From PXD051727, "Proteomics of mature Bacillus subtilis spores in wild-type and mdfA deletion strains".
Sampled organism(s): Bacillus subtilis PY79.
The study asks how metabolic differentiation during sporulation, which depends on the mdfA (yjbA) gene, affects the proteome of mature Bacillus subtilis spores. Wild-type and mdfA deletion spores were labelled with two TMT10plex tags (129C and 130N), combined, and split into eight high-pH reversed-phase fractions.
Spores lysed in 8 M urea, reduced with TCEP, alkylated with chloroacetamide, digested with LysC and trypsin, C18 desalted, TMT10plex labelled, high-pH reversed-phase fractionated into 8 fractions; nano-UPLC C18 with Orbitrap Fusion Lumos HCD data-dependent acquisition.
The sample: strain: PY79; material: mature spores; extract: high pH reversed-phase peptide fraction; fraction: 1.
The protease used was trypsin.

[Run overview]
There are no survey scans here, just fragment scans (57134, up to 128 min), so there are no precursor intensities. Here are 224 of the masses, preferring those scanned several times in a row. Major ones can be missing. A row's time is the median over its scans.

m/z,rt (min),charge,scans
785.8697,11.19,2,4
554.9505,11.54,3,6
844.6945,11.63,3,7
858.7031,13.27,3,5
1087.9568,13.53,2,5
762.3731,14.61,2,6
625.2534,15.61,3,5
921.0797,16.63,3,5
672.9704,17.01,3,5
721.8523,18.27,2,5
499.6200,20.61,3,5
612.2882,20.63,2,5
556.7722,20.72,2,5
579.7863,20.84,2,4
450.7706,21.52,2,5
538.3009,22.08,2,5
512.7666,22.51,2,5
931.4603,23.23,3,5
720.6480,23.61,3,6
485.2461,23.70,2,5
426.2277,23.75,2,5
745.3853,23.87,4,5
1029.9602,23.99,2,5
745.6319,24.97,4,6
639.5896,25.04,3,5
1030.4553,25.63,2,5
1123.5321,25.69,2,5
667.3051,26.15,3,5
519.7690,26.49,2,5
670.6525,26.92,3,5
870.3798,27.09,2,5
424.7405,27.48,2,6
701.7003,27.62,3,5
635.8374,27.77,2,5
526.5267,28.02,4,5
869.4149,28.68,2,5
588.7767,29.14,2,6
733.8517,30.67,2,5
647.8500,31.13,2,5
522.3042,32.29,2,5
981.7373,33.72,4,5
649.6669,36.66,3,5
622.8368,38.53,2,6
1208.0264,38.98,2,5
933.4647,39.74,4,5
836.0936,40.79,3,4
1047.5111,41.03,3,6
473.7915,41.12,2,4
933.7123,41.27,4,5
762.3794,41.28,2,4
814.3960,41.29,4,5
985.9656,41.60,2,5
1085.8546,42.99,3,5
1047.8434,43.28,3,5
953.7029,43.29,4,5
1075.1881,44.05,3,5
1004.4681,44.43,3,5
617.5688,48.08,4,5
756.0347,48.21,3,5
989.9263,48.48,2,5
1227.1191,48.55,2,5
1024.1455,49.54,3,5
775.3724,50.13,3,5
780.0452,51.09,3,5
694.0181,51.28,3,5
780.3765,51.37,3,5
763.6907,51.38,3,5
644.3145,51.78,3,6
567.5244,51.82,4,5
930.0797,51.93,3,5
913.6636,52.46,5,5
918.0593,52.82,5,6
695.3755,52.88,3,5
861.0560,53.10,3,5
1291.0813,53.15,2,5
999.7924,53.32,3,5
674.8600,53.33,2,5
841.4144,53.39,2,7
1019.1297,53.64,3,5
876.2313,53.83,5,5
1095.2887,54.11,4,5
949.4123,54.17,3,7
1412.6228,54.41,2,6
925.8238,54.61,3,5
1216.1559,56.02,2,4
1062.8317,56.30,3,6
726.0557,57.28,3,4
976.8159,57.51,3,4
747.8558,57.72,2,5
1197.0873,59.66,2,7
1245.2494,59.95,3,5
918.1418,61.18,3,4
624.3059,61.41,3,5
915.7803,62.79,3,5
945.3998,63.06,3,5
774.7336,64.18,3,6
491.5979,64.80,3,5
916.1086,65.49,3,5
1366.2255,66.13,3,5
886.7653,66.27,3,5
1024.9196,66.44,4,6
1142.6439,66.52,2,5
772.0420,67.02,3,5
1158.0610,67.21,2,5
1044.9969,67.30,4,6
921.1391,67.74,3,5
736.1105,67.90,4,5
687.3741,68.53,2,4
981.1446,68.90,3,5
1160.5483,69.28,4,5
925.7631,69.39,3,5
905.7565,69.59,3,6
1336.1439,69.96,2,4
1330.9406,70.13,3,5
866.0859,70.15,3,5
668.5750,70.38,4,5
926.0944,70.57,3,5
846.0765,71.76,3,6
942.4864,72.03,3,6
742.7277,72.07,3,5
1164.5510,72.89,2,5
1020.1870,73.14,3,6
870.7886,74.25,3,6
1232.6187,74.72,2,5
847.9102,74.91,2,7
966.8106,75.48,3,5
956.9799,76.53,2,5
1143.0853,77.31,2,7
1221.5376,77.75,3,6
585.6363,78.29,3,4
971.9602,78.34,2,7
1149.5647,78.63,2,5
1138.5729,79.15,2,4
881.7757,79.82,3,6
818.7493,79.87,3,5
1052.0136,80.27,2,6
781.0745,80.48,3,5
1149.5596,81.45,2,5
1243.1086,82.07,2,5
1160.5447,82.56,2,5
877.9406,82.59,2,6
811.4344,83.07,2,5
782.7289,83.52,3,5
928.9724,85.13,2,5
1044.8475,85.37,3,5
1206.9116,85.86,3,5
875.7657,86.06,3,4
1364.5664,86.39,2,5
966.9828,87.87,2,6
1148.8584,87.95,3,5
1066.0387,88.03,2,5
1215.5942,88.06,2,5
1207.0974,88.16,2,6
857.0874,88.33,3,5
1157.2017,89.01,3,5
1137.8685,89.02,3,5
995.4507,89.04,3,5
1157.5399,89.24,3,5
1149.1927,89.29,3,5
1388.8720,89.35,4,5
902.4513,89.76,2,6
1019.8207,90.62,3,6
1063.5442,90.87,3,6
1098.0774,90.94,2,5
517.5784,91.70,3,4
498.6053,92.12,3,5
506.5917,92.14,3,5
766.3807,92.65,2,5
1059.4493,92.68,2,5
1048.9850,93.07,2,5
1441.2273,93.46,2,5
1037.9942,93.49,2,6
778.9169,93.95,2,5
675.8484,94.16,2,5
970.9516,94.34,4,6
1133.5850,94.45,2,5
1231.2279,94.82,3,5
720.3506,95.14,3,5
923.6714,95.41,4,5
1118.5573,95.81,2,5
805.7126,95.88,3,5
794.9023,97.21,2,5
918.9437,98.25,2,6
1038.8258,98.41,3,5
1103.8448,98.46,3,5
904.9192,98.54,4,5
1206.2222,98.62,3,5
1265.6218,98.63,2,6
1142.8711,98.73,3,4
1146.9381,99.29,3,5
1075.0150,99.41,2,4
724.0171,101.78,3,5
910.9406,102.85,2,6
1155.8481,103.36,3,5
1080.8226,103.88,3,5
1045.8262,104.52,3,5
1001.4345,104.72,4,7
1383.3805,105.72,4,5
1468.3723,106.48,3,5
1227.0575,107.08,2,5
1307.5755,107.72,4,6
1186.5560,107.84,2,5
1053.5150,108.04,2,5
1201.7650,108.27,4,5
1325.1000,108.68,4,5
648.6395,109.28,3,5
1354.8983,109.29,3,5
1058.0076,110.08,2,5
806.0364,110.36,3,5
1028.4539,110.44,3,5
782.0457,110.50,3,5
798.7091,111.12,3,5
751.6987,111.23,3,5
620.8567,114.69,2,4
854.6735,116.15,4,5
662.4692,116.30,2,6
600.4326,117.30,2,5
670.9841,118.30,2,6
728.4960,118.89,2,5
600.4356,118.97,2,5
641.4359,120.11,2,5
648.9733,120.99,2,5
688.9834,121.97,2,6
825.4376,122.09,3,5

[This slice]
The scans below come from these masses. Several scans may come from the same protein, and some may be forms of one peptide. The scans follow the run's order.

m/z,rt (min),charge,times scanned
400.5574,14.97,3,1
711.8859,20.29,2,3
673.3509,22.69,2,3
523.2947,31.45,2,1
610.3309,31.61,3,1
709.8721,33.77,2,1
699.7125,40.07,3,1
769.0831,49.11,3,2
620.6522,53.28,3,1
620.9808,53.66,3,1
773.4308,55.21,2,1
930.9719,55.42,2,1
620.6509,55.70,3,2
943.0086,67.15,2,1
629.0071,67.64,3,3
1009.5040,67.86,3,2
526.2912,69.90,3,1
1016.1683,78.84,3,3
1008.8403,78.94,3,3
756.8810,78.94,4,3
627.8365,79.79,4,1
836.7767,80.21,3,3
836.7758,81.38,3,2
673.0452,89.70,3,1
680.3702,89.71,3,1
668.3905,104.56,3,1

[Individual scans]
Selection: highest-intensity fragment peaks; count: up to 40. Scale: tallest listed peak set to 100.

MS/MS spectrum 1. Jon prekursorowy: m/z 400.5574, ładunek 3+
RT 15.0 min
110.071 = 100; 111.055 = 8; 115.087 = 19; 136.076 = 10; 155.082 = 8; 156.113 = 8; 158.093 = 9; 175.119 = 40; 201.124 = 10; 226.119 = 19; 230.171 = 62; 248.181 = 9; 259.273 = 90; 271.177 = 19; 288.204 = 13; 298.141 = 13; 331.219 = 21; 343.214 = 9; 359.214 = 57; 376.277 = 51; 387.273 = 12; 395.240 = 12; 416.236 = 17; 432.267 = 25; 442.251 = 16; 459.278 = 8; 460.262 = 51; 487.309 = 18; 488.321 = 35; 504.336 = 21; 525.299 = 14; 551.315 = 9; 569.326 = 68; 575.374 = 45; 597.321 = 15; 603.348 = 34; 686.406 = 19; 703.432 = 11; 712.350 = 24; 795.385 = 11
Interpretation: [+229.1629]-ETHDTVIR
Estimated probability: 99%
From: Ornithine aminotransferase (rocD, P38021)
Peak annotations: imm(H) (110.071), y1-NH3+ (158.093), y1+ (175.119), int. TV (201.124), intact tag (230.171), y2-NH3+ (271.177), y2+ (288.204), a1+ (331.219), b1+ (359.214), y3+ (387.273), a2+ (432.267), b2-H2O+ (442.251), b2+ (460.262), y4+ (488.321), a3+ (569.326), b3+ (597.321), y5+ (603.348), b4+ (712.350), b5-H2O+ (795.385)

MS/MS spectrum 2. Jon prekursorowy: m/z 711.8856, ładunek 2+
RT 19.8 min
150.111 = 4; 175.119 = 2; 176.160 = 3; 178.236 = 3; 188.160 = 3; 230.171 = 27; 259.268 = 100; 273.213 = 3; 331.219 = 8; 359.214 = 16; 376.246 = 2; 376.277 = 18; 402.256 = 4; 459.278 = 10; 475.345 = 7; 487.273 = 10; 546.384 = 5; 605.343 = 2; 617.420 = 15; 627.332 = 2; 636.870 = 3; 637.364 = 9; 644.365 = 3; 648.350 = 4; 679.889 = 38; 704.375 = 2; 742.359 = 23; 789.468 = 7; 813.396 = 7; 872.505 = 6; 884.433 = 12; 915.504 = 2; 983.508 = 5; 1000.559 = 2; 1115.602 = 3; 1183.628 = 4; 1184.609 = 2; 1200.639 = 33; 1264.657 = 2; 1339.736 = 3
Interpretation: [+229.1629]-EQM[+15.9949]GDAAVK[+229.1629]
Estimated probability: 99%
From: Biotin carboxylase 1 (accC1, P49787)
Peak annotations: intact tag (230.171), a1+ (331.219), b1+ (359.214), y1+ (376.277), a2+ (459.278), y2+ (475.345), b2+ (487.273), y3+ (546.384), y4+ (617.420), b4-CH4SO+ (627.332), parent-CH4SO++ (679.889), b5-CH4SO+ (742.359), y6+ (789.468), b6-CH4SO+ (813.396), y7-CH4SO+ (872.505), b7-CH4SO+ (884.433), b8-CH4SO+ (983.508), y8-CH4SO+ (1000.559)

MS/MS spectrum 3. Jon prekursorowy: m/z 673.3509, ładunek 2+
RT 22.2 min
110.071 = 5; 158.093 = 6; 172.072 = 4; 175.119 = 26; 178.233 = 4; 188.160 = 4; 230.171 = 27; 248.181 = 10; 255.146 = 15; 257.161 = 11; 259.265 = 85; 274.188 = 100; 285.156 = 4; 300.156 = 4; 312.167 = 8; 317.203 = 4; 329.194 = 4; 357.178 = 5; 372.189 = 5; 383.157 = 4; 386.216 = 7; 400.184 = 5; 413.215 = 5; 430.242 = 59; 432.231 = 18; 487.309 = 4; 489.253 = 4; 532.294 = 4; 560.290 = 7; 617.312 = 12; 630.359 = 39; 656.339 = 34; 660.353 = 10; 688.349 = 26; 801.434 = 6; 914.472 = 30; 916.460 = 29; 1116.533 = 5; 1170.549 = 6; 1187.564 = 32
Interpretation: [+229.1629]-SDGAGAIDTGPR
Estimated probability: 99%
From: Oxalate decarboxylase OxdD (oxdD, O34767)
Peak annotations: y1-NH3+ (158.093), y1+ (175.119), intact tag (230.171), y2-NH3+ (255.146), int. AID (300.156), y3-NH3+ (312.167), b1+ (317.203), y3+ (329.194), int. GAID (357.178), y4-NH3+ (413.215), y4+ (430.242), b2+ (432.231), b3+ (489.253), a4+ (532.294), b4+ (560.290), b5+ (617.312), a6+ (660.353), b6+ (688.349), b7+ (801.434), y10+ (914.472), b8+ (916.460)

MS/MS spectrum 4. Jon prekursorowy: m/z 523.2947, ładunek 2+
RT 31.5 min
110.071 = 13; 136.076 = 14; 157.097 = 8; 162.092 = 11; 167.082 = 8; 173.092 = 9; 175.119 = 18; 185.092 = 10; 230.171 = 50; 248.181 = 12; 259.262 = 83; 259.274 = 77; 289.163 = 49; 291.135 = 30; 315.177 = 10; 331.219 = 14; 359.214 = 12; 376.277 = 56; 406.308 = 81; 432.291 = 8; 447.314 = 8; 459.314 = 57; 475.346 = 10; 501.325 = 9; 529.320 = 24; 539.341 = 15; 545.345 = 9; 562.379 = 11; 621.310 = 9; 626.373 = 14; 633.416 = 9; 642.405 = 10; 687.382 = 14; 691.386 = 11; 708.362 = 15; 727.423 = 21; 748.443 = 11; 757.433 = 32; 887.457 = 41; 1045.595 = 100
Interpretation: [+229.1629]-EGLIDGGR
Estimated probability: 99%
From: Putative esterase YitV (yitV, P70948)
Peak annotations: y1+ (175.119), intact tag (230.171), y3+ (289.163), a1+ (331.219), b1+ (359.214), a3+ (501.325), b3+ (529.320), b4+ (642.405), y7+ (687.382), b5+ (757.433), parent+ (1045.595)

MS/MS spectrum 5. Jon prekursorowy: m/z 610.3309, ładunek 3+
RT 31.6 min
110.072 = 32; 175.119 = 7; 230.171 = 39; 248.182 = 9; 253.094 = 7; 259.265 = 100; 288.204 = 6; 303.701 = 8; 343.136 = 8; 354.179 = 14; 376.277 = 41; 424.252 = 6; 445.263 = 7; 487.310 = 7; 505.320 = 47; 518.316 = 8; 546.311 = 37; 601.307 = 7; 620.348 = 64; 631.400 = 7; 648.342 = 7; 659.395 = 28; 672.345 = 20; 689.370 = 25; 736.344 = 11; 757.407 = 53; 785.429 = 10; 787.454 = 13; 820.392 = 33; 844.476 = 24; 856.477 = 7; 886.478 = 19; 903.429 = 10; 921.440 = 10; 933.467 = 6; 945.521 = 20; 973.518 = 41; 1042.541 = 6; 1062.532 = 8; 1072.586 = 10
Interpretation: [+229.1629]-TNTLQGEVHDEK[+229.1629]
Estimated probability: 99%
From: N-acetylmuramyl-L-alanine amidase (amiE, O05213)
Peak annotations: imm(H) (110.072), intact tag (230.171), int. HD (253.094), y1+ (376.277), b2+ (445.263), y2-H2O+ (487.310), y2+ (505.320), a3+ (518.316), b3+ (546.311), y3+ (620.348), a4+ (631.400), b4+ (659.395), y4+ (757.407), b5+ (787.454), b6+ (844.476), y5+ (856.477), a7+ (945.521), b7+ (973.518), y7+ (1042.541), b8+ (1072.586)

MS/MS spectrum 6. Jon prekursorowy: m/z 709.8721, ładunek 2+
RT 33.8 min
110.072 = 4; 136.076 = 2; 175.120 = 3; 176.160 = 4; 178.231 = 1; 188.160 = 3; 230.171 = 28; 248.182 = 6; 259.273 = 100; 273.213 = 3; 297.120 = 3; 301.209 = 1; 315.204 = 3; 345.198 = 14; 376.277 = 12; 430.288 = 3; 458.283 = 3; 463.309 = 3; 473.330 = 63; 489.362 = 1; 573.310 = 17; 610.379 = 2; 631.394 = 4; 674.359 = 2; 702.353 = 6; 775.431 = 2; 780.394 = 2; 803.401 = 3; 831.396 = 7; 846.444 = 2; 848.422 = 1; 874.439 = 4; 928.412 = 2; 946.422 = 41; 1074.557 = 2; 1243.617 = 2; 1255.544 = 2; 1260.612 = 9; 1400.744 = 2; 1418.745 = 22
Interpretation: [+229.1629]-DLDEEDPK[+229.1629]
Estimated probability: 99%
From: Succinate--CoA ligase [ADP-forming] subunit beta (sucC, P80886)
Peak annotations: intact tag (230.171), b1+ (345.198), y1+ (376.277), a2+ (430.288), b2+ (458.283), y2+ (473.330), b3+ (573.310), a4+ (674.359), b4+ (702.353), a5+ (803.401), b5+ (831.396), y5+ (846.444), b6-H2O+ (928.412), b6+ (946.422), y7+ (1074.557), parent+ (1418.745)

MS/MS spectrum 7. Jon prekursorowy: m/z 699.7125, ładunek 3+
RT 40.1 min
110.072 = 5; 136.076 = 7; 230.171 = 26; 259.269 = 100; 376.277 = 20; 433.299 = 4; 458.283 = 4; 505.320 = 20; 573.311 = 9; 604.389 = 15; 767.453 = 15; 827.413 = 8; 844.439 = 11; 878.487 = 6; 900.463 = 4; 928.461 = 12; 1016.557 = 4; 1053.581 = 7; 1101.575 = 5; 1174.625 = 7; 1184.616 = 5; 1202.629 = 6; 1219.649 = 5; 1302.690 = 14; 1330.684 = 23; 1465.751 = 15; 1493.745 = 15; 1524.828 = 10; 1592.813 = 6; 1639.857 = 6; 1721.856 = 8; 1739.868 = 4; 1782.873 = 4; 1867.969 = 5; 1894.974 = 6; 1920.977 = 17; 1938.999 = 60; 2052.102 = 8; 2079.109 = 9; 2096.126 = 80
Interpretation: [+229.1629]-VEDRDTVGTQYVEK[+229.1629]
Estimated probability: 99%
From: Uncharacterized protein YxkC (yxkC, P94356)
Peak annotations: imm(Y) (136.076), intact tag (230.171), y1+ (376.277), b2+ (458.283), y2+ (505.320), b3+ (573.311), y3+ (604.389), y4+ (767.453), b5-NH3+ (827.413), b5+ (844.439), y5-NH3+ (878.487), b6-NH3+ (928.461), y7+ (1053.581), b8+ (1101.575), a9+ (1174.625), b9-H2O+ (1184.616), b9+ (1202.629), a10+ (1302.690), b10+ (1330.684), a11+ (1465.751), b11+ (1493.745), y11+ (1524.828), b12+ (1592.813), y12+ (1639.857), b13+ (1721.856)

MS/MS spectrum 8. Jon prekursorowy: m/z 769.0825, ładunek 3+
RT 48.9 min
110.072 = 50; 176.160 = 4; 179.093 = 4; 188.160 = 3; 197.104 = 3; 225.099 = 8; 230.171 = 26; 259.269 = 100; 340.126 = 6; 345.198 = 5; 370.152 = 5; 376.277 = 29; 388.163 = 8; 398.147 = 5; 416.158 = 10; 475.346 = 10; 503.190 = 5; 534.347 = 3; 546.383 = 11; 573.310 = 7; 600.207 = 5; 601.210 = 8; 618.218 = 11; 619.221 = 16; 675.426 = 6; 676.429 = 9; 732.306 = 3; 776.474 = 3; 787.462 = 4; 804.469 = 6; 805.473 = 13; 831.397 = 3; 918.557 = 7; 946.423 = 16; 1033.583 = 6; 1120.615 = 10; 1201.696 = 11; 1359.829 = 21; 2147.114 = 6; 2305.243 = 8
Against scan 6, the neutral mass is about 886.50 Da heavier. Shared peaks include that scan's b1+, b3+, b5+, b6+ and y1+. Moved by the same mass: that scan's y2+ to 1359.829 (y8+ here).
Interpretation: [+229.1629]-DLDEEDPK[+229.1629]EIEASK[+229.1629]
Estimated probability: 99%
From: Succinate--CoA ligase [ADP-forming] subunit beta (sucC, P80886)
Peak annotations: intact tag (230.171), b1+ (345.198), y1+ (376.277), y3+ (534.347), b3+ (573.310), y5+ (776.474), b5+ (831.397), b6+ (946.423), y8+ (1359.829), parent+ (2305.243)

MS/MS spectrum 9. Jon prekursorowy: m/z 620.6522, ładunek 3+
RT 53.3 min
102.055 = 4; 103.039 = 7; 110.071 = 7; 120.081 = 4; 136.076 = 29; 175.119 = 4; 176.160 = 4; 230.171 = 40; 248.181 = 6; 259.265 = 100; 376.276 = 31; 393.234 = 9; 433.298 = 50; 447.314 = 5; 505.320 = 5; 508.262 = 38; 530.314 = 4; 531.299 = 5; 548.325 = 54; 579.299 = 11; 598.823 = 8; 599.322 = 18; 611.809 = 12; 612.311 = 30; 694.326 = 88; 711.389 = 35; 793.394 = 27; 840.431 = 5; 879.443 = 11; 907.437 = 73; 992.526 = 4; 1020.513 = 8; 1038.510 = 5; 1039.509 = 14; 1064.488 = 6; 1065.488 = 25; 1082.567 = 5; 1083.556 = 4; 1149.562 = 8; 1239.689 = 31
Interpretation: [+229.1629]-YDADVNLEYN[+0.9840]GK[+229.1629]
Estimated probability: 99%
From: Phosphocarrier protein HPr (ptsH, P08877)
Peak annotations: imm(E) (102.055), imm(Y) (136.076), intact tag (230.171), y1+ (376.276), b1+ (393.234), y2+ (433.298), b2+ (508.262), y3-H2O+ (530.314), y3-NH3+ (531.299), y3+ (548.325), b3+ (579.299), b4+ (694.326), y4+ (711.389), b5+ (793.394), y5+ (840.431), a6+ (879.443), b6+ (907.437), a7+ (992.526), b7+ (1020.513), b8+ (1149.562)

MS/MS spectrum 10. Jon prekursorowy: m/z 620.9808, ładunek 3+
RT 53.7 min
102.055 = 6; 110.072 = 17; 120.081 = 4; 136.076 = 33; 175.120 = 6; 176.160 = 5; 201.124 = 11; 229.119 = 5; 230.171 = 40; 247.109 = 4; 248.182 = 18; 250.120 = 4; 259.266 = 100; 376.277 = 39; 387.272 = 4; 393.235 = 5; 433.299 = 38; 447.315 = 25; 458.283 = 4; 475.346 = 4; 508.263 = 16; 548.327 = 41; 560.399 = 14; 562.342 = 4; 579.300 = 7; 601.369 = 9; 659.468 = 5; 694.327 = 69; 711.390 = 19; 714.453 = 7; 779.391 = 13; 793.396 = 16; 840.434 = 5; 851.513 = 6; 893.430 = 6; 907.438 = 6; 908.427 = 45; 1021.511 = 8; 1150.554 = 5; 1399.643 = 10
Against scan 9, the neutral mass is about 0.99 Da heavier. The peaks in common include scan 9's b3+, b4+, b5+, y1+, y2+, y3+, y4+ and y5+. Shifted by that mass: scan 9's b6+ to 908.427, b7+ to 1021.511, b8+ to 1150.554.
Interpretation: [+229.1629]-YDADVN[+0.9840]LEYN[+0.9840]GK[+229.1629]
Estimated probability: 98%
From: Phosphocarrier protein HPr (ptsH, P08877)
Peak annotations: imm(E) (102.055), imm(Y) (136.076), int. N[+0.9840]L-CO (201.124), int. N[+0.9840]L (229.119), intact tag (230.171), y1+ (376.277), b1+ (393.235), y2+ (433.299), b2+ (508.263), y3+ (548.327), b3+ (579.300), b4+ (694.327), y4+ (711.390), b5+ (793.396), y5+ (840.434), b6+ (908.427), b7+ (1021.511), b8+ (1150.554)

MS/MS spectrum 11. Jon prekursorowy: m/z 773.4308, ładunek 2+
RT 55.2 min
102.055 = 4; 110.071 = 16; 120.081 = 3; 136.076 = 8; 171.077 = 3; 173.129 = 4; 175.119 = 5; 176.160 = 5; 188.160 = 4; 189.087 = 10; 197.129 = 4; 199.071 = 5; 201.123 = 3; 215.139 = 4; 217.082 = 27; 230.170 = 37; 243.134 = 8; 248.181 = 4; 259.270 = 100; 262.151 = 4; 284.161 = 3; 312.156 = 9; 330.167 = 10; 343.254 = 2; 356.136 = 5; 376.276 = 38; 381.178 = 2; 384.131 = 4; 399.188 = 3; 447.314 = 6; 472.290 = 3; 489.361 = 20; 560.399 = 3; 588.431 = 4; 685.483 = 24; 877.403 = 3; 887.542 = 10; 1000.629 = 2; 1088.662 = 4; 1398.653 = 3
Interpretation: SELESIDSPVIK[+229.1629]
Estimated probability: 99%
From: Ornithine aminotransferase (rocD, P38021)
Peak annotations: imm(E) (102.055), a2+ (189.087), b2-H2O+ (199.071), b2+ (217.082), intact tag (230.170), int. SPV (284.161), b3-H2O+ (312.156), b3+ (330.167), y1+ (376.276), int. DSPV (399.188), y2+ (489.361), y3+ (588.431), y4+ (685.483), y6+ (887.542), y7+ (1000.629)

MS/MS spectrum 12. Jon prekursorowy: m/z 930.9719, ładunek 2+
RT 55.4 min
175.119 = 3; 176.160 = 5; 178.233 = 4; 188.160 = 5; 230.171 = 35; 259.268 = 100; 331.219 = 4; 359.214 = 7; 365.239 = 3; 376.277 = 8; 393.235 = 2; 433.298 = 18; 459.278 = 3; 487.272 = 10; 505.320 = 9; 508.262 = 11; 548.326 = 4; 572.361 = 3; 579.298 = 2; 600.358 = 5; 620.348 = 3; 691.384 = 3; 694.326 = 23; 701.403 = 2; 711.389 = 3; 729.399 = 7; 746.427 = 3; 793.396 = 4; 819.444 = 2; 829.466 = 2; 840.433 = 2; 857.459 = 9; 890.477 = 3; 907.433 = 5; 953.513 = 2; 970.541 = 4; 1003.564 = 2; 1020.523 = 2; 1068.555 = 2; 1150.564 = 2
Interpretation: [+229.1629]-YDADVNLEYN[+0.9840]GK[+229.1629] isolated at M+1
Estimated probability: 90%
From: Phosphocarrier protein HPr (ptsH, P08877)
Peak annotations: intact tag (230.171), a1+ (365.239), y1+ (376.277), b1+ (393.235), y2+ (433.298), b2+ (508.262), y3+ (548.326), b3+ (579.298), b4+ (694.326), y4+ (711.389), b5+ (793.396), y5+ (840.433), b6+ (907.433), y6+ (953.513), b7+ (1020.523)

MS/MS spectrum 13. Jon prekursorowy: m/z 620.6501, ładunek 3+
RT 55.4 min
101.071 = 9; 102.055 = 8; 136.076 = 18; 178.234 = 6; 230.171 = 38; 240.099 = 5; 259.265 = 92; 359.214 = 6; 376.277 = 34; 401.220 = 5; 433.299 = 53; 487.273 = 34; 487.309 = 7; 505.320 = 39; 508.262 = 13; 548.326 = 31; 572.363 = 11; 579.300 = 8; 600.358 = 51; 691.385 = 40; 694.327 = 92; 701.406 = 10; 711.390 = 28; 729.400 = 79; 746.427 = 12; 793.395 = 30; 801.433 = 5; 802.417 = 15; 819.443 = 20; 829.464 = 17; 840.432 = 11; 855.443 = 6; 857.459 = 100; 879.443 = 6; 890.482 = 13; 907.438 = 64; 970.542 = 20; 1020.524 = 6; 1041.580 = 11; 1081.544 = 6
Same precursor as scan 9, but 2 min later. The peaks in common include that scan's b5+, b6+, b7+, y1+, y2+, y3+, y4+ and y5+.
Interpretation: [+229.1629]-YDADVNLEYN[+0.9840]GK[+229.1629]
Estimated probability: 99%
From: Phosphocarrier protein HPr (ptsH, P08877)
Peak annotations: imm(E) (102.055), imm(Y) (136.076), intact tag (230.171), y1+ (376.277), y2+ (433.299), b2+ (508.262), y3+ (548.326), b3+ (579.300), b4+ (694.327), y4+ (711.390), b5+ (793.395), y5+ (840.432), a6+ (879.443), b6+ (907.438), b7+ (1020.524)

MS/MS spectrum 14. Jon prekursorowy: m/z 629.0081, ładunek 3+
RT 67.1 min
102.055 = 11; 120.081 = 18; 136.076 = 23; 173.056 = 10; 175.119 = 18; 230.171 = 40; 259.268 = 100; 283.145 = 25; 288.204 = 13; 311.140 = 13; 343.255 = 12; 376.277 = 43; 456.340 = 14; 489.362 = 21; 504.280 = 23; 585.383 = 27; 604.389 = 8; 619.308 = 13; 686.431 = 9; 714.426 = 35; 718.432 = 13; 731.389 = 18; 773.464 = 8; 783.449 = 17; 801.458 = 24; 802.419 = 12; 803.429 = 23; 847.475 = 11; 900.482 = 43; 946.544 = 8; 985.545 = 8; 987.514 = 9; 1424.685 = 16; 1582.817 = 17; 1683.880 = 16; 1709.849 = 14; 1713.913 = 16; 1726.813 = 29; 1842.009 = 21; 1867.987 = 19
Interpretation: [+229.1629]-LLEESPSPALDSEIR
Estimated probability: 99%
From: Biotin carboxylase 1 (accC1, P49787)
Peak annotations: imm(E) (102.055), y1+ (175.119), intact tag (230.171), y2+ (288.204), b1+ (343.255), b2+ (456.340), y4+ (504.280), b3+ (585.383), y5+ (619.308), a4+ (686.431), b4+ (714.426), a5+ (773.464), b5-H2O+ (783.449), b5+ (801.458), y7+ (803.429), y8+ (900.482), b7+ (985.545), y9+ (987.514)

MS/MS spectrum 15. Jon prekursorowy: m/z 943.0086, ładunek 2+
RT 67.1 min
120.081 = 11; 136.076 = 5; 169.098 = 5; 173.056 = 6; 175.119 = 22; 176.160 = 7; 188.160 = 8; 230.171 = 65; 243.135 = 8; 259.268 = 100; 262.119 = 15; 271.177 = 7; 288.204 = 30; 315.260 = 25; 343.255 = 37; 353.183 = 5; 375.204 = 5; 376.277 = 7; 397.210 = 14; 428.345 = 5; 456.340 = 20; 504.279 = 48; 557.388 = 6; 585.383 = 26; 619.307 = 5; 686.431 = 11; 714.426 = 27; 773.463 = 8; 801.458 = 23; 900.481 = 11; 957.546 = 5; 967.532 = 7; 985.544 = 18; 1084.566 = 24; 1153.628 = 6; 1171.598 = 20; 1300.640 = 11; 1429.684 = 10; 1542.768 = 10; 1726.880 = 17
The same neutral mass as scan 14, at another charge and at about the same time. Recurring here: scan 14's b4+, b5+, b7+, y1+, y2+, y4+, y5+ and y8+.
Interpretation: [+229.1629]-LLEESPSPALDSEIR
Estimated probability: 99%
From: Biotin carboxylase 1 (accC1, P49787)
Peak annotations: int. PA (169.098), y1+ (175.119), intact tag (230.171), int. LE (243.135), y2-NH3+ (271.177), y2+ (288.204), a1+ (315.260), b1+ (343.255), int. PSPA (353.183), int. PALD (397.210), a2+ (428.345), b2+ (456.340), y4+ (504.279), a3+ (557.388), b3+ (585.383), y5+ (619.307), a4+ (686.431), b4+ (714.426), a5+ (773.463), b5+ (801.458), y8+ (900.481), a7+ (957.546), b7-H2O+ (967.532), b7+ (985.544), y10+ (1084.566), b9+ (1153.628), y11+ (1171.598), y12+ (1300.640), y13+ (1429.684), y14+ (1542.768)

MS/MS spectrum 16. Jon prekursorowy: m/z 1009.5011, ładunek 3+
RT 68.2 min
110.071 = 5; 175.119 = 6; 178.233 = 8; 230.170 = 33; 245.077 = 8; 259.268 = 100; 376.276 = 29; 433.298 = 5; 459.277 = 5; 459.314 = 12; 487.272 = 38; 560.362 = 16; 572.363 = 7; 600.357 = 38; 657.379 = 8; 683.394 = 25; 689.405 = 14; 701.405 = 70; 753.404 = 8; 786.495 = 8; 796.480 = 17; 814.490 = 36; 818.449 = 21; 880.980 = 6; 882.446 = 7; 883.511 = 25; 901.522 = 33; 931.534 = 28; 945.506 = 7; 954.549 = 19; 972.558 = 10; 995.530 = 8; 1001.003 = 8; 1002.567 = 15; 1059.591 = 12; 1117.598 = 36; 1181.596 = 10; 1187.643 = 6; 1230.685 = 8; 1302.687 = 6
Interpretation: [+229.1629]-GAEITISASGADENDALN[+0.9840]ALEETM[+15.9949]K[+229.1629] isolated at M+1
Estimated probability: 80%
Alternatives: [+229.1629]-GAEITISASGADEN[+0.9840]DALN[+0.9840]ALEETM[+15.9949]K[+229.1629] - 5%; other - 15%
From: Phosphocarrier protein HPr (ptsH, P08877)
Peak annotations for the first candidate: intact tag (230.170), int. DE (245.077), y1+ (376.276), a3+ (459.277), y2-CH4SO+ (459.314), b3+ (487.272), y3-CH4SO+ (560.362), a4+ (572.363), b4+ (600.357), b5-H2O+ (683.394), y4-CH4SO+ (689.405), b5+ (701.405), y4+ (753.404), a6+ (786.495), b6-H2O+ (796.480), b6+ (814.490), y5-CH4SO+ (818.449), y5+ (882.446), b7-H2O+ (883.511), b7+ (901.522), y6-CH4SO+ (931.534), b8-H2O+ (954.549), b8+ (972.558), y6+ (995.530), y7-CH4SO+ (1002.567), b9+ (1059.591), y8-CH4SO+ (1117.598), y8+ (1181.596), b11+ (1187.643), y9-CH4SO+ (1230.685), b12+ (1302.687)

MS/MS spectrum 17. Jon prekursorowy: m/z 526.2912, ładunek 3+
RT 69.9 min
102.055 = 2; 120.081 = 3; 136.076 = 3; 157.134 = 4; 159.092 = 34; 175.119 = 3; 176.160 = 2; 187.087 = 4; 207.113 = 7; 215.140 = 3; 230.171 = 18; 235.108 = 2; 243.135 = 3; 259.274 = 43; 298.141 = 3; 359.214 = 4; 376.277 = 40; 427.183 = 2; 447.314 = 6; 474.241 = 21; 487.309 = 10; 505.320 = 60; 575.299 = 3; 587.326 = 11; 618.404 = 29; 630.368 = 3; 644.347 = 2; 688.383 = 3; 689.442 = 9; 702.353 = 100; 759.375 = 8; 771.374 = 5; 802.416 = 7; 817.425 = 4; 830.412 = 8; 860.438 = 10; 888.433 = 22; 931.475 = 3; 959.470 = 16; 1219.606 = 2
Interpretation: [+229.1629]-EDLDWAIEK[+229.1629]
Estimated probability: 99%
From: Ornithine aminotransferase (rocD, P38021)
Peak annotations: imm(E) (102.055), imm(W) (159.092), int. IE-CO (215.140), intact tag (230.171), int. IE (243.135), b1+ (359.214), y1+ (376.277), b2+ (474.241), y2-H2O+ (487.309), y2+ (505.320), b3+ (587.326), y3+ (618.404), y4+ (689.442), b4+ (702.353), a5+ (860.438), b5+ (888.433), a6+ (931.475), b6+ (959.470)

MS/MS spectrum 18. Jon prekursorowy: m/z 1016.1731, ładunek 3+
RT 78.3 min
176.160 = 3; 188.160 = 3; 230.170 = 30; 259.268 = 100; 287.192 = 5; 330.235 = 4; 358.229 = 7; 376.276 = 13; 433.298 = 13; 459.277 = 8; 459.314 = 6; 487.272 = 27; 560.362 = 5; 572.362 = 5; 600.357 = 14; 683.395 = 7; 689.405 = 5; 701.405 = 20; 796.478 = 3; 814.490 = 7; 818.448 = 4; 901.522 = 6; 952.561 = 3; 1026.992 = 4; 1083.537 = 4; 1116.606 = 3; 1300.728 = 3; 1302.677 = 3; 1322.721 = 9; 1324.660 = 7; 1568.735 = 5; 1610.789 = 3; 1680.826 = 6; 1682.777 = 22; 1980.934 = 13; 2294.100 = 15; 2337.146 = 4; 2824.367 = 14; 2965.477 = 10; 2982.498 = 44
Interpretation: [+229.1629]-GAEITISASGADENDALNALEETM[+15.9949]K[+229.1629], carrying a sodium ion in place of a proton (+21.982 Da) at an undetermined site
Estimated probability: 90%
From: Phosphocarrier protein HPr (ptsH, P08877)
Peak annotations: intact tag (230.170), b1+ (287.192), a2+ (330.235), b2+ (358.229), y1+ (376.276), a3+ (459.277), y2-CH4SO+ (459.314), b3+ (487.272), y3-CH4SO+ (560.362), a4+ (572.362), b4+ (600.357), b5-H2O+ (683.395), y4-CH4SO+ (689.405), b5+ (701.405), b6-H2O+ (796.478), b6+ (814.490), y5-CH4SO+ (818.448), b7+ (901.522), b10+ (1116.606), y10-CH4SO+ (1300.728), b12+ (1324.660), b15+ (1682.777), b18+ (1980.934), b21+ (2294.100)

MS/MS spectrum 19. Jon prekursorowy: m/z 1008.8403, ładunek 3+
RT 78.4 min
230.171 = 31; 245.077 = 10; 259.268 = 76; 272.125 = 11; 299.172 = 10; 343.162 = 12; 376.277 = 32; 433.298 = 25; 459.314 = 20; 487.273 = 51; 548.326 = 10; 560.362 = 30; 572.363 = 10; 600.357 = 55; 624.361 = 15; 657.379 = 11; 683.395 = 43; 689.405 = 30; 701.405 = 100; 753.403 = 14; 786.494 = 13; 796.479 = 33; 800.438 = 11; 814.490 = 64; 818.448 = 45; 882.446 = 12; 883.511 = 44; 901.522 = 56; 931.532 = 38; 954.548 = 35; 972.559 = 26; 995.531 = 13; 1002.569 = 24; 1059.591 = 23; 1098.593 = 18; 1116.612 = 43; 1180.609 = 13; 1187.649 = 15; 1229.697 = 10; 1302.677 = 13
Relative to scan 18, the neutral mass is about 22.00 Da lighter. Shared peaks include scan 18's b3+, b4+, b5+, b6+, b7+, b10+ and y1+. Shifted by that mass: that scan's b12+ to 1302.677.
Interpretation: [+229.1629]-GAEITISASGADENDALNALEETM[+15.9949]K[+229.1629]
Estimated probability: 99%
From: Phosphocarrier protein HPr (ptsH, P08877)
Peak annotations: intact tag (230.171), int. DE (245.077), int. ALN (299.172), y1+ (376.277), y2-CH4SO+ (459.314), b3+ (487.273), y3-CH4SO+ (560.362), a4+ (572.363), b4+ (600.357), y3+ (624.361), b5-H2O+ (683.395), y4-CH4SO+ (689.405), b5+ (701.405), y4+ (753.403), a6+ (786.494), b6-H2O+ (796.479), b6+ (814.490), y5-CH4SO+ (818.448), y5+ (882.446), b7-H2O+ (883.511), b7+ (901.522), y6-CH4SO+ (931.532), b8-H2O+ (954.548), b8+ (972.559), y6+ (995.531), y7-CH4SO+ (1002.569), b9+ (1059.591), b10-H2O+ (1098.593), b10+ (1116.612), y8+ (1180.609), b11+ (1187.649), y9-CH4SO+ (1229.697), b12+ (1302.677)

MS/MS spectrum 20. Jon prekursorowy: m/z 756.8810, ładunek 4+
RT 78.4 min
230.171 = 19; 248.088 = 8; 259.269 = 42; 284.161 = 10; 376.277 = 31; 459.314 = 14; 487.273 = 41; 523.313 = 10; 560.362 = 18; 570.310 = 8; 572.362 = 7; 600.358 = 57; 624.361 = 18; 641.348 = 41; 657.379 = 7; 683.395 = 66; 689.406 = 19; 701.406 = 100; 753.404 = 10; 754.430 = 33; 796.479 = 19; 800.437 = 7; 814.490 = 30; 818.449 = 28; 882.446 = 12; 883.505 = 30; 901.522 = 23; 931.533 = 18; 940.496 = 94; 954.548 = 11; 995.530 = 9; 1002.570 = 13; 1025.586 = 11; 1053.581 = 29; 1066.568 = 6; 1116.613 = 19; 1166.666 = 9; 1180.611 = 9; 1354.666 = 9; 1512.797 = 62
The same neutral mass as scan 19, at another charge and at about the same time. Shared peaks include that scan's b7+, b10+, y1+, y3+, y4+, y5+, y6+ and y8+.
Interpretation: [+229.1629]-GAEITISASGADENDALNALEETM[+15.9949]K[+229.1629]
Estimated probability: 99%
From: Phosphocarrier protein HPr (ptsH, P08877)
Peak annotations: intact tag (230.171), y1+ (376.277), y2-CH4SO+ (459.314), b3+ (487.273), y2+ (523.313), y3-CH4SO+ (560.362), a4+ (572.362), b4+ (600.358), y3+ (624.361), b5-H2O+ (683.395), y4-CH4SO+ (689.406), b5+ (701.406), y4+ (753.404), b6-H2O+ (796.479), b6+ (814.490), y5-CH4SO+ (818.449), y5+ (882.446), b7-H2O+ (883.505), b7+ (901.522), y6-CH4SO+ (931.533), b8-H2O+ (954.548), y6+ (995.530), y7-CH4SO+ (1002.570), y7+ (1066.568), b10+ (1116.613), y8+ (1180.611)

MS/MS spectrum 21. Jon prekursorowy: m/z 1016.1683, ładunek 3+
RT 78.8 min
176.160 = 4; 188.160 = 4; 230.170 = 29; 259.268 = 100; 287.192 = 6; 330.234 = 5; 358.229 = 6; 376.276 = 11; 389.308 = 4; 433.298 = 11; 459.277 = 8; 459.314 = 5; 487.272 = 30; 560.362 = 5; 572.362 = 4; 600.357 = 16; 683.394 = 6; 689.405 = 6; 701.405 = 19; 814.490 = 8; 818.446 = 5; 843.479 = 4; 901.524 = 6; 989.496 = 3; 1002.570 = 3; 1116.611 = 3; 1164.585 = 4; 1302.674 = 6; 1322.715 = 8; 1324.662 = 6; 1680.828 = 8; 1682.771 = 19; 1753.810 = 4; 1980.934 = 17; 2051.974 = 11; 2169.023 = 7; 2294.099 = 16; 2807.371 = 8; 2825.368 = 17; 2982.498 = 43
Same precursor as scan 18. The peaks in common include that scan's b6+, b7+, b10+, b12+, b15+, b18+, b21+ and y1+.
Interpretation: [+229.1629]-GAEITISASGADENDALNALEETM[+15.9949]K[+229.1629] plus a sodium ion in place of a proton (+21.982 Da), site not determined
Estimated probability: 90%
From: Phosphocarrier protein HPr (ptsH, P08877)
Peak annotations: intact tag (230.170), b1+ (287.192), a2+ (330.234), b2+ (358.229), y1+ (376.276), a3+ (459.277), y2-CH4SO+ (459.314), b3+ (487.272), y3-CH4SO+ (560.362), a4+ (572.362), b4+ (600.357), b5-H2O+ (683.394), y4-CH4SO+ (689.405), b5+ (701.405), b6+ (814.490), y5-CH4SO+ (818.446), b7+ (901.524), y7-CH4SO+ (1002.570), b10+ (1116.611), b12+ (1324.662), b15+ (1682.771), b16+ (1753.810), b18+ (1980.934), b19+ (2051.974), y19-CH4SO+ (2169.023), b21+ (2294.099)

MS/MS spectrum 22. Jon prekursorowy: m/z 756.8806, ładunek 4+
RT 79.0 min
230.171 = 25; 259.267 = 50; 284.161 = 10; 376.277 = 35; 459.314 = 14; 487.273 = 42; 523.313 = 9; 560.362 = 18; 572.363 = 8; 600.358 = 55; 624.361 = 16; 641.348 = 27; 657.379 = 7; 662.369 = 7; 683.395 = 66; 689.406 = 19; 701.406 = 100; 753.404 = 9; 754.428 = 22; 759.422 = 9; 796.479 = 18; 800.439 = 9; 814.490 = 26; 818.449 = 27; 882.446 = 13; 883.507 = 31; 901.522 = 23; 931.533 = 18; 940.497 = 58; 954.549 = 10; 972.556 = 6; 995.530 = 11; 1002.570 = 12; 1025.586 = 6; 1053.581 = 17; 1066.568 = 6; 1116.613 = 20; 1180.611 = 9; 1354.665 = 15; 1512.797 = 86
The same precursor as scan 20. Recurring here: scan 20's y1+, y2+, y3+, y4+, y5+, y6+, y7+ and y8+.
Interpretation: [+229.1629]-GAEITISASGADENDALNALEETM[+15.9949]K[+229.1629]
Estimated probability: 99%
From: Phosphocarrier protein HPr (ptsH, P08877)
Peak annotations: intact tag (230.171), y1+ (376.277), y2-CH4SO+ (459.314), b3+ (487.273), y2+ (523.313), y3-CH4SO+ (560.362), a4+ (572.363), b4+ (600.358), y3+ (624.361), b5-H2O+ (683.395), y4-CH4SO+ (689.406), b5+ (701.406), y4+ (753.404), b6-H2O+ (796.479), b6+ (814.490), y5-CH4SO+ (818.449), y5+ (882.446), b7-H2O+ (883.507), b7+ (901.522), y6-CH4SO+ (931.533), b8-H2O+ (954.549), b8+ (972.556), y6+ (995.530), y7-CH4SO+ (1002.570), y7+ (1066.568), b10+ (1116.613), y8+ (1180.611)

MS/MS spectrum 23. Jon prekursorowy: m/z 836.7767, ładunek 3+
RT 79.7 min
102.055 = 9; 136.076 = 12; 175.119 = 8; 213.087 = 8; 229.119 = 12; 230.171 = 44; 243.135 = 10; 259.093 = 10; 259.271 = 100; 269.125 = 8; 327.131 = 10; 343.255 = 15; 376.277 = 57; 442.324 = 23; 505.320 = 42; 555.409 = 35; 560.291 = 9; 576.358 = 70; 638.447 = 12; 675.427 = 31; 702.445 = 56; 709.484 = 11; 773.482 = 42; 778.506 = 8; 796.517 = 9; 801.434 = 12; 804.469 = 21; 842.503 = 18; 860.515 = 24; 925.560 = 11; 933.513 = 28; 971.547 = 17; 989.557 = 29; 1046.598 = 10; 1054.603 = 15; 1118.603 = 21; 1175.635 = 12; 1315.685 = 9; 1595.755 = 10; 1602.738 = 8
Interpretation: [+229.1629]-IVLM[+15.9949]ASEEGGTEIEEVAEK[+229.1629]
Estimated probability: 99%
From: Succinate--CoA ligase [ADP-forming] subunit beta (sucC, P80886)
Peak annotations: imm(E) (102.055), int. EV (229.119), intact tag (230.171), int. EI (243.135), int. EE (259.093), b1+ (343.255), y1+ (376.277), b2+ (442.324), y2+ (505.320), b3+ (555.409), y3+ (576.358), b4-CH4SO+ (638.447), y4+ (675.427), b4+ (702.445), b5-CH4SO+ (709.484), b5+ (773.482), b6-CH4SO+ (796.517), y5+ (804.469), b6-H2O+ (842.503), b6+ (860.515), b7-CH4SO+ (925.560), y6+ (933.513), b7-H2O+ (971.547), b7+ (989.557), y7+ (1046.598), b8-CH4SO+ (1054.603), b8+ (1118.603), b11-H2O+ (1315.685)

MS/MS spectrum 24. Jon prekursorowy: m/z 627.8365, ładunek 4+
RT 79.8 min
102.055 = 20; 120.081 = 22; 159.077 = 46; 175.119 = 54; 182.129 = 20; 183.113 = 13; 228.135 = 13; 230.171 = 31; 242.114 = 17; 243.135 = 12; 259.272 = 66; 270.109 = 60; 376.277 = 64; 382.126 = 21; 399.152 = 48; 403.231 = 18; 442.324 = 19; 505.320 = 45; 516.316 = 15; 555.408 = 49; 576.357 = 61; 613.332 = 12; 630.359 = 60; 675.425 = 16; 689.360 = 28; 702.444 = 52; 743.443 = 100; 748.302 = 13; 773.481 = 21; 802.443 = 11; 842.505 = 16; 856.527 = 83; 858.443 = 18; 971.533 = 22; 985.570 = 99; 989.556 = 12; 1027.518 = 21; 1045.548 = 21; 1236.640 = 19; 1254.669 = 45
The same neutral mass as scan 23, in a different charge state and at about the same time. The peaks in common include that scan's b3+, b4+, b5+, b7+, y1+, y2+, y3+ and y4+.
Interpretation: [+229.1629]-IVLM[+15.9949]ASEEGGTEIEEVAEK[+229.1629]
Estimated probability: 99%
From: Succinate--CoA ligase [ADP-forming] subunit beta (sucC, P80886)
Peak annotations: imm(E) (102.055), intact tag (230.171), y1+ (376.277), b2+ (442.324), y2+ (505.320), b3+ (555.408), y3+ (576.357), y4+ (675.425), b4+ (702.444), b5+ (773.481), b6-H2O+ (842.505), b7+ (989.556), parent++ (1254.669)

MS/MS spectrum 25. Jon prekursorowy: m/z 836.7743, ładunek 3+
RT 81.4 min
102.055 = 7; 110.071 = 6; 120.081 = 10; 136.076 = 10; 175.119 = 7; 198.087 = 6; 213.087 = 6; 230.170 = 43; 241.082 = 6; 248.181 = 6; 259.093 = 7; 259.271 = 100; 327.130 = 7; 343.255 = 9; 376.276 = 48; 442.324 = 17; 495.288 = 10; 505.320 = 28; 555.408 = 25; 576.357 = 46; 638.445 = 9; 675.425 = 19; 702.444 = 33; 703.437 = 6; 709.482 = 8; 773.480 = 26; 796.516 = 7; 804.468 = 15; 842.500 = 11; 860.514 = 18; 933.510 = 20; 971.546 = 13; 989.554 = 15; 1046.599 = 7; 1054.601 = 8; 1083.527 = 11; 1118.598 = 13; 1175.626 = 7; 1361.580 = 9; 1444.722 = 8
The same precursor as scan 23, but 2 min later. Shared peaks include that scan's b8+, y1+, y2+, y3+, y4+, y5+, y6+ and y7+.
Interpretation: [+229.1629]-IVLM[+15.9949]ASEEGGTEIEEVAEK[+229.1629]
Estimated probability: 99%
From: Succinate--CoA ligase [ADP-forming] subunit beta (sucC, P80886)
Peak annotations: imm(E) (102.055), intact tag (230.170), int. EE-H2O (241.082), int. EE (259.093), b1+ (343.255), y1+ (376.276), b2+ (442.324), y2+ (505.320), b3+ (555.408), y3+ (576.357), b4-CH4SO+ (638.445), y4+ (675.425), b4+ (702.444), b5-CH4SO+ (709.482), b5+ (773.480), b6-CH4SO+ (796.516), y5+ (804.468), b6-H2O+ (842.500), b6+ (860.514), y6+ (933.510), b7-H2O+ (971.546), b7+ (989.554), y7+ (1046.599), b8-CH4SO+ (1054.601), b8+ (1118.598), b9+ (1175.626), b12-H2O+ (1444.722)

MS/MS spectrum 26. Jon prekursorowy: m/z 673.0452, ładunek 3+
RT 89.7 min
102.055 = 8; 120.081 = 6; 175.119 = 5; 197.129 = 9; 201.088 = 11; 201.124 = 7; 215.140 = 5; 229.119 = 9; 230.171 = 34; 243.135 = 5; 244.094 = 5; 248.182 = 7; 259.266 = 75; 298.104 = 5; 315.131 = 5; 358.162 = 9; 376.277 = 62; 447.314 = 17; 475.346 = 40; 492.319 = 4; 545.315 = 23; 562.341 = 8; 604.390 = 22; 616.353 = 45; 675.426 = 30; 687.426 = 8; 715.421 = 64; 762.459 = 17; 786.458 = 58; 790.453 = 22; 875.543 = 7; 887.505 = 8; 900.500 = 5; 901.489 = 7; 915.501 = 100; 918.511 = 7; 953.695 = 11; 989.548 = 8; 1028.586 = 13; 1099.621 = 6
Interpretation: [+229.1629]-LSDAVAELAQDAEVK[+229.1629]
Estimated probability: 99%
From: Uncharacterized metallophosphoesterase YunD (yunD, O32133)
Peak annotations: imm(E) (102.055), int. AE (201.088), int. EV-CO (201.124), int. EL-CO (215.140), int. EV (229.119), intact tag (230.171), int. EL (243.135), int. QD (244.094), int. AQD (315.131), y1+ (376.277), y2+ (475.346), b3+ (545.315), y3+ (604.390), b4+ (616.353), y4+ (675.426), a5+ (687.426), b5+ (715.421), b6+ (786.458), y5+ (790.453), a7+ (887.505), y6-H2O+ (900.500), y6-NH3+ (901.489), b7+ (915.501), y6+ (918.511), y7+ (989.548), b8+ (1028.586), b9+ (1099.621)

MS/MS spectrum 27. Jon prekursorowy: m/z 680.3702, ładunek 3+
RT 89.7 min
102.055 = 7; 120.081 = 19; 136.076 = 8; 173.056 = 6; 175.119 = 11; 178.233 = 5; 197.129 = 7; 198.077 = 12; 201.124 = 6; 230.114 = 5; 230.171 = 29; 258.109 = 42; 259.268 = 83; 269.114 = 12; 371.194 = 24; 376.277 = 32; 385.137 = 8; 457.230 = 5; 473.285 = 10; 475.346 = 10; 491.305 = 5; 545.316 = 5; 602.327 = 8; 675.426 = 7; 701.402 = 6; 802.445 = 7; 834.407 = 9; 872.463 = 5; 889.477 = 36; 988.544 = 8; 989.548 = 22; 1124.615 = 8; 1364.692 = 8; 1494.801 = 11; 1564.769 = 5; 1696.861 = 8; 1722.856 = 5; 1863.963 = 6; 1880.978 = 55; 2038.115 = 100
Interpretation: [+229.1629]-LSDAVAELAQDAEVK[+229.1629] + a sodium ion in place of a proton (+21.982 Da) (site open)
Estimated probability: 40%
Alternatives: other - 60%
From: Uncharacterized metallophosphoesterase YunD (yunD, O32133), if the peptide is right
Peak annotations: imm(E) (102.055), intact tag (230.171), y1+ (376.277), y2+ (475.346), b3+ (545.316), y4+ (675.426), y7+ (989.548), b11+ (1364.692), y12+ (1494.801), b13+ (1564.769), y14+ (1696.861)

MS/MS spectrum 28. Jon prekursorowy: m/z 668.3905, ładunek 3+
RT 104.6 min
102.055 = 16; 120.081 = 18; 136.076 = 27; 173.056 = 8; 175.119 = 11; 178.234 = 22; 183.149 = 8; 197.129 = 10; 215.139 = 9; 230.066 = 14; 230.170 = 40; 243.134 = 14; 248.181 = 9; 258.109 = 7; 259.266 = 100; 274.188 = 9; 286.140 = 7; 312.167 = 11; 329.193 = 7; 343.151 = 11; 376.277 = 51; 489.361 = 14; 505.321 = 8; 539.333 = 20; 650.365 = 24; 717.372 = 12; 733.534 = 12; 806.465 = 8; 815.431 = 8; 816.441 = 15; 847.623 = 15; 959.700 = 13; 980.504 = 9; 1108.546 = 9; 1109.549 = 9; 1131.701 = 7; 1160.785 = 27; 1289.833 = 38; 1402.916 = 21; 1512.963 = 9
Interpretation: no confident match

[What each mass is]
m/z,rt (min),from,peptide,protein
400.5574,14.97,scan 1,[+229.1629]-ETHDTVIR,rocD
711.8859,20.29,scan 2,[+229.1629]-EQM[+15.9949]GDAAVK[+229.1629],accC1
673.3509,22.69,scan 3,[+229.1629]-SDGAGAIDTGPR,oxdD
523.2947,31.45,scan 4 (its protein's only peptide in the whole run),[+229.1629]-EGLIDGGR,yitV (rests on one peptide)
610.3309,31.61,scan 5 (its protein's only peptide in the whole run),[+229.1629]-TNTLQGEVHDEK[+229.1629],amiE (rests on one peptide)
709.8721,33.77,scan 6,[+229.1629]-DLDEEDPK[+229.1629],sucC
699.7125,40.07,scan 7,[+229.1629]-VEDRDTVGTQYVEK[+229.1629],yxkC
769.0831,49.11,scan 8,[+229.1629]-DLDEEDPK[+229.1629]EIEASK[+229.1629],sucC
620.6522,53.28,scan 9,[+229.1629]-YDADVNLEYN[+0.9840]GK[+229.1629],ptsH
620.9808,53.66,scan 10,[+229.1629]-YDADVN[+0.9840]LEYN[+0.9840]GK[+229.1629],ptsH
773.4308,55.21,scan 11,SELESIDSPVIK[+229.1629],rocD
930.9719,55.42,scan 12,[+229.1629]-YDADVNLEYN[+0.9840]GK[+229.1629] isolated at M+1,ptsH
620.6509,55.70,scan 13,[+229.1629]-YDADVNLEYN[+0.9840]GK[+229.1629],ptsH
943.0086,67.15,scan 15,[+229.1629]-LLEESPSPALDSEIR,accC1
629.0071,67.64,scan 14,[+229.1629]-LLEESPSPALDSEIR,accC1
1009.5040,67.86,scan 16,[+229.1629]-GAEITISASGADENDALN[+0.9840]ALEETM[+15.9949]K[+229.1629] isolated at M+1 (uncertain),ptsH
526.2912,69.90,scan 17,[+229.1629]-EDLDWAIEK[+229.1629],rocD
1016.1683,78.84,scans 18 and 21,"[+229.1629]-GAEITISASGADENDALNALEETM[+15.9949]K[+229.1629] and a sodium ion in place of a proton (+21.982 Da), position not fixed by the fragments",ptsH
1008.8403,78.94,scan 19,[+229.1629]-GAEITISASGADENDALNALEETM[+15.9949]K[+229.1629],ptsH
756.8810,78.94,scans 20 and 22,[+229.1629]-GAEITISASGADENDALNALEETM[+15.9949]K[+229.1629],ptsH
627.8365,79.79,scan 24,[+229.1629]-IVLM[+15.9949]ASEEGGTEIEEVAEK[+229.1629],sucC
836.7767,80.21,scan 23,[+229.1629]-IVLM[+15.9949]ASEEGGTEIEEVAEK[+229.1629],sucC
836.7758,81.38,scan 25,[+229.1629]-IVLM[+15.9949]ASEEGGTEIEEVAEK[+229.1629],sucC
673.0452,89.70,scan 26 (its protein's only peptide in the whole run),[+229.1629]-LSDAVAELAQDAEVK[+229.1629],yunD (rests on one peptide)
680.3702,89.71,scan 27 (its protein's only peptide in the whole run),"[+229.1629]-LSDAVAELAQDAEVK[+229.1629] and a sodium ion in place of a proton (+21.982 Da), position not fixed by the fragments (only a guess)","yunD, if the peptide is right (rests on one peptide)"
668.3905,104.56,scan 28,not assigned,-

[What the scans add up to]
- Scans 1, 11 and 17: 3 peptides of Ornithine aminotransferase (rocD, P38021). These scans cover residues 324-335, 368-375 and 385-393 of its 401 residues.
- Scans 2, 14 and 15: 2 peptides of Biotin carboxylase 1 (accC1, P49787). These scans cover residues 238-261 of its 450 residues.
- Scans 6, 8, 23, 24 and 25: 3 peptides of Succinate--CoA ligase [ADP-forming] subunit beta (sucC, P80886). These scans cover residues 121-139 and 234-247 of its 385 residues.
- Scans 9, 10, 12, 13, 16, 18, 19, 20, 21 and 22: 2 peptides of Phosphocarrier protein HPr (ptsH, P08877). These scans cover residues 29-40 and 58-82 of its 88 residues.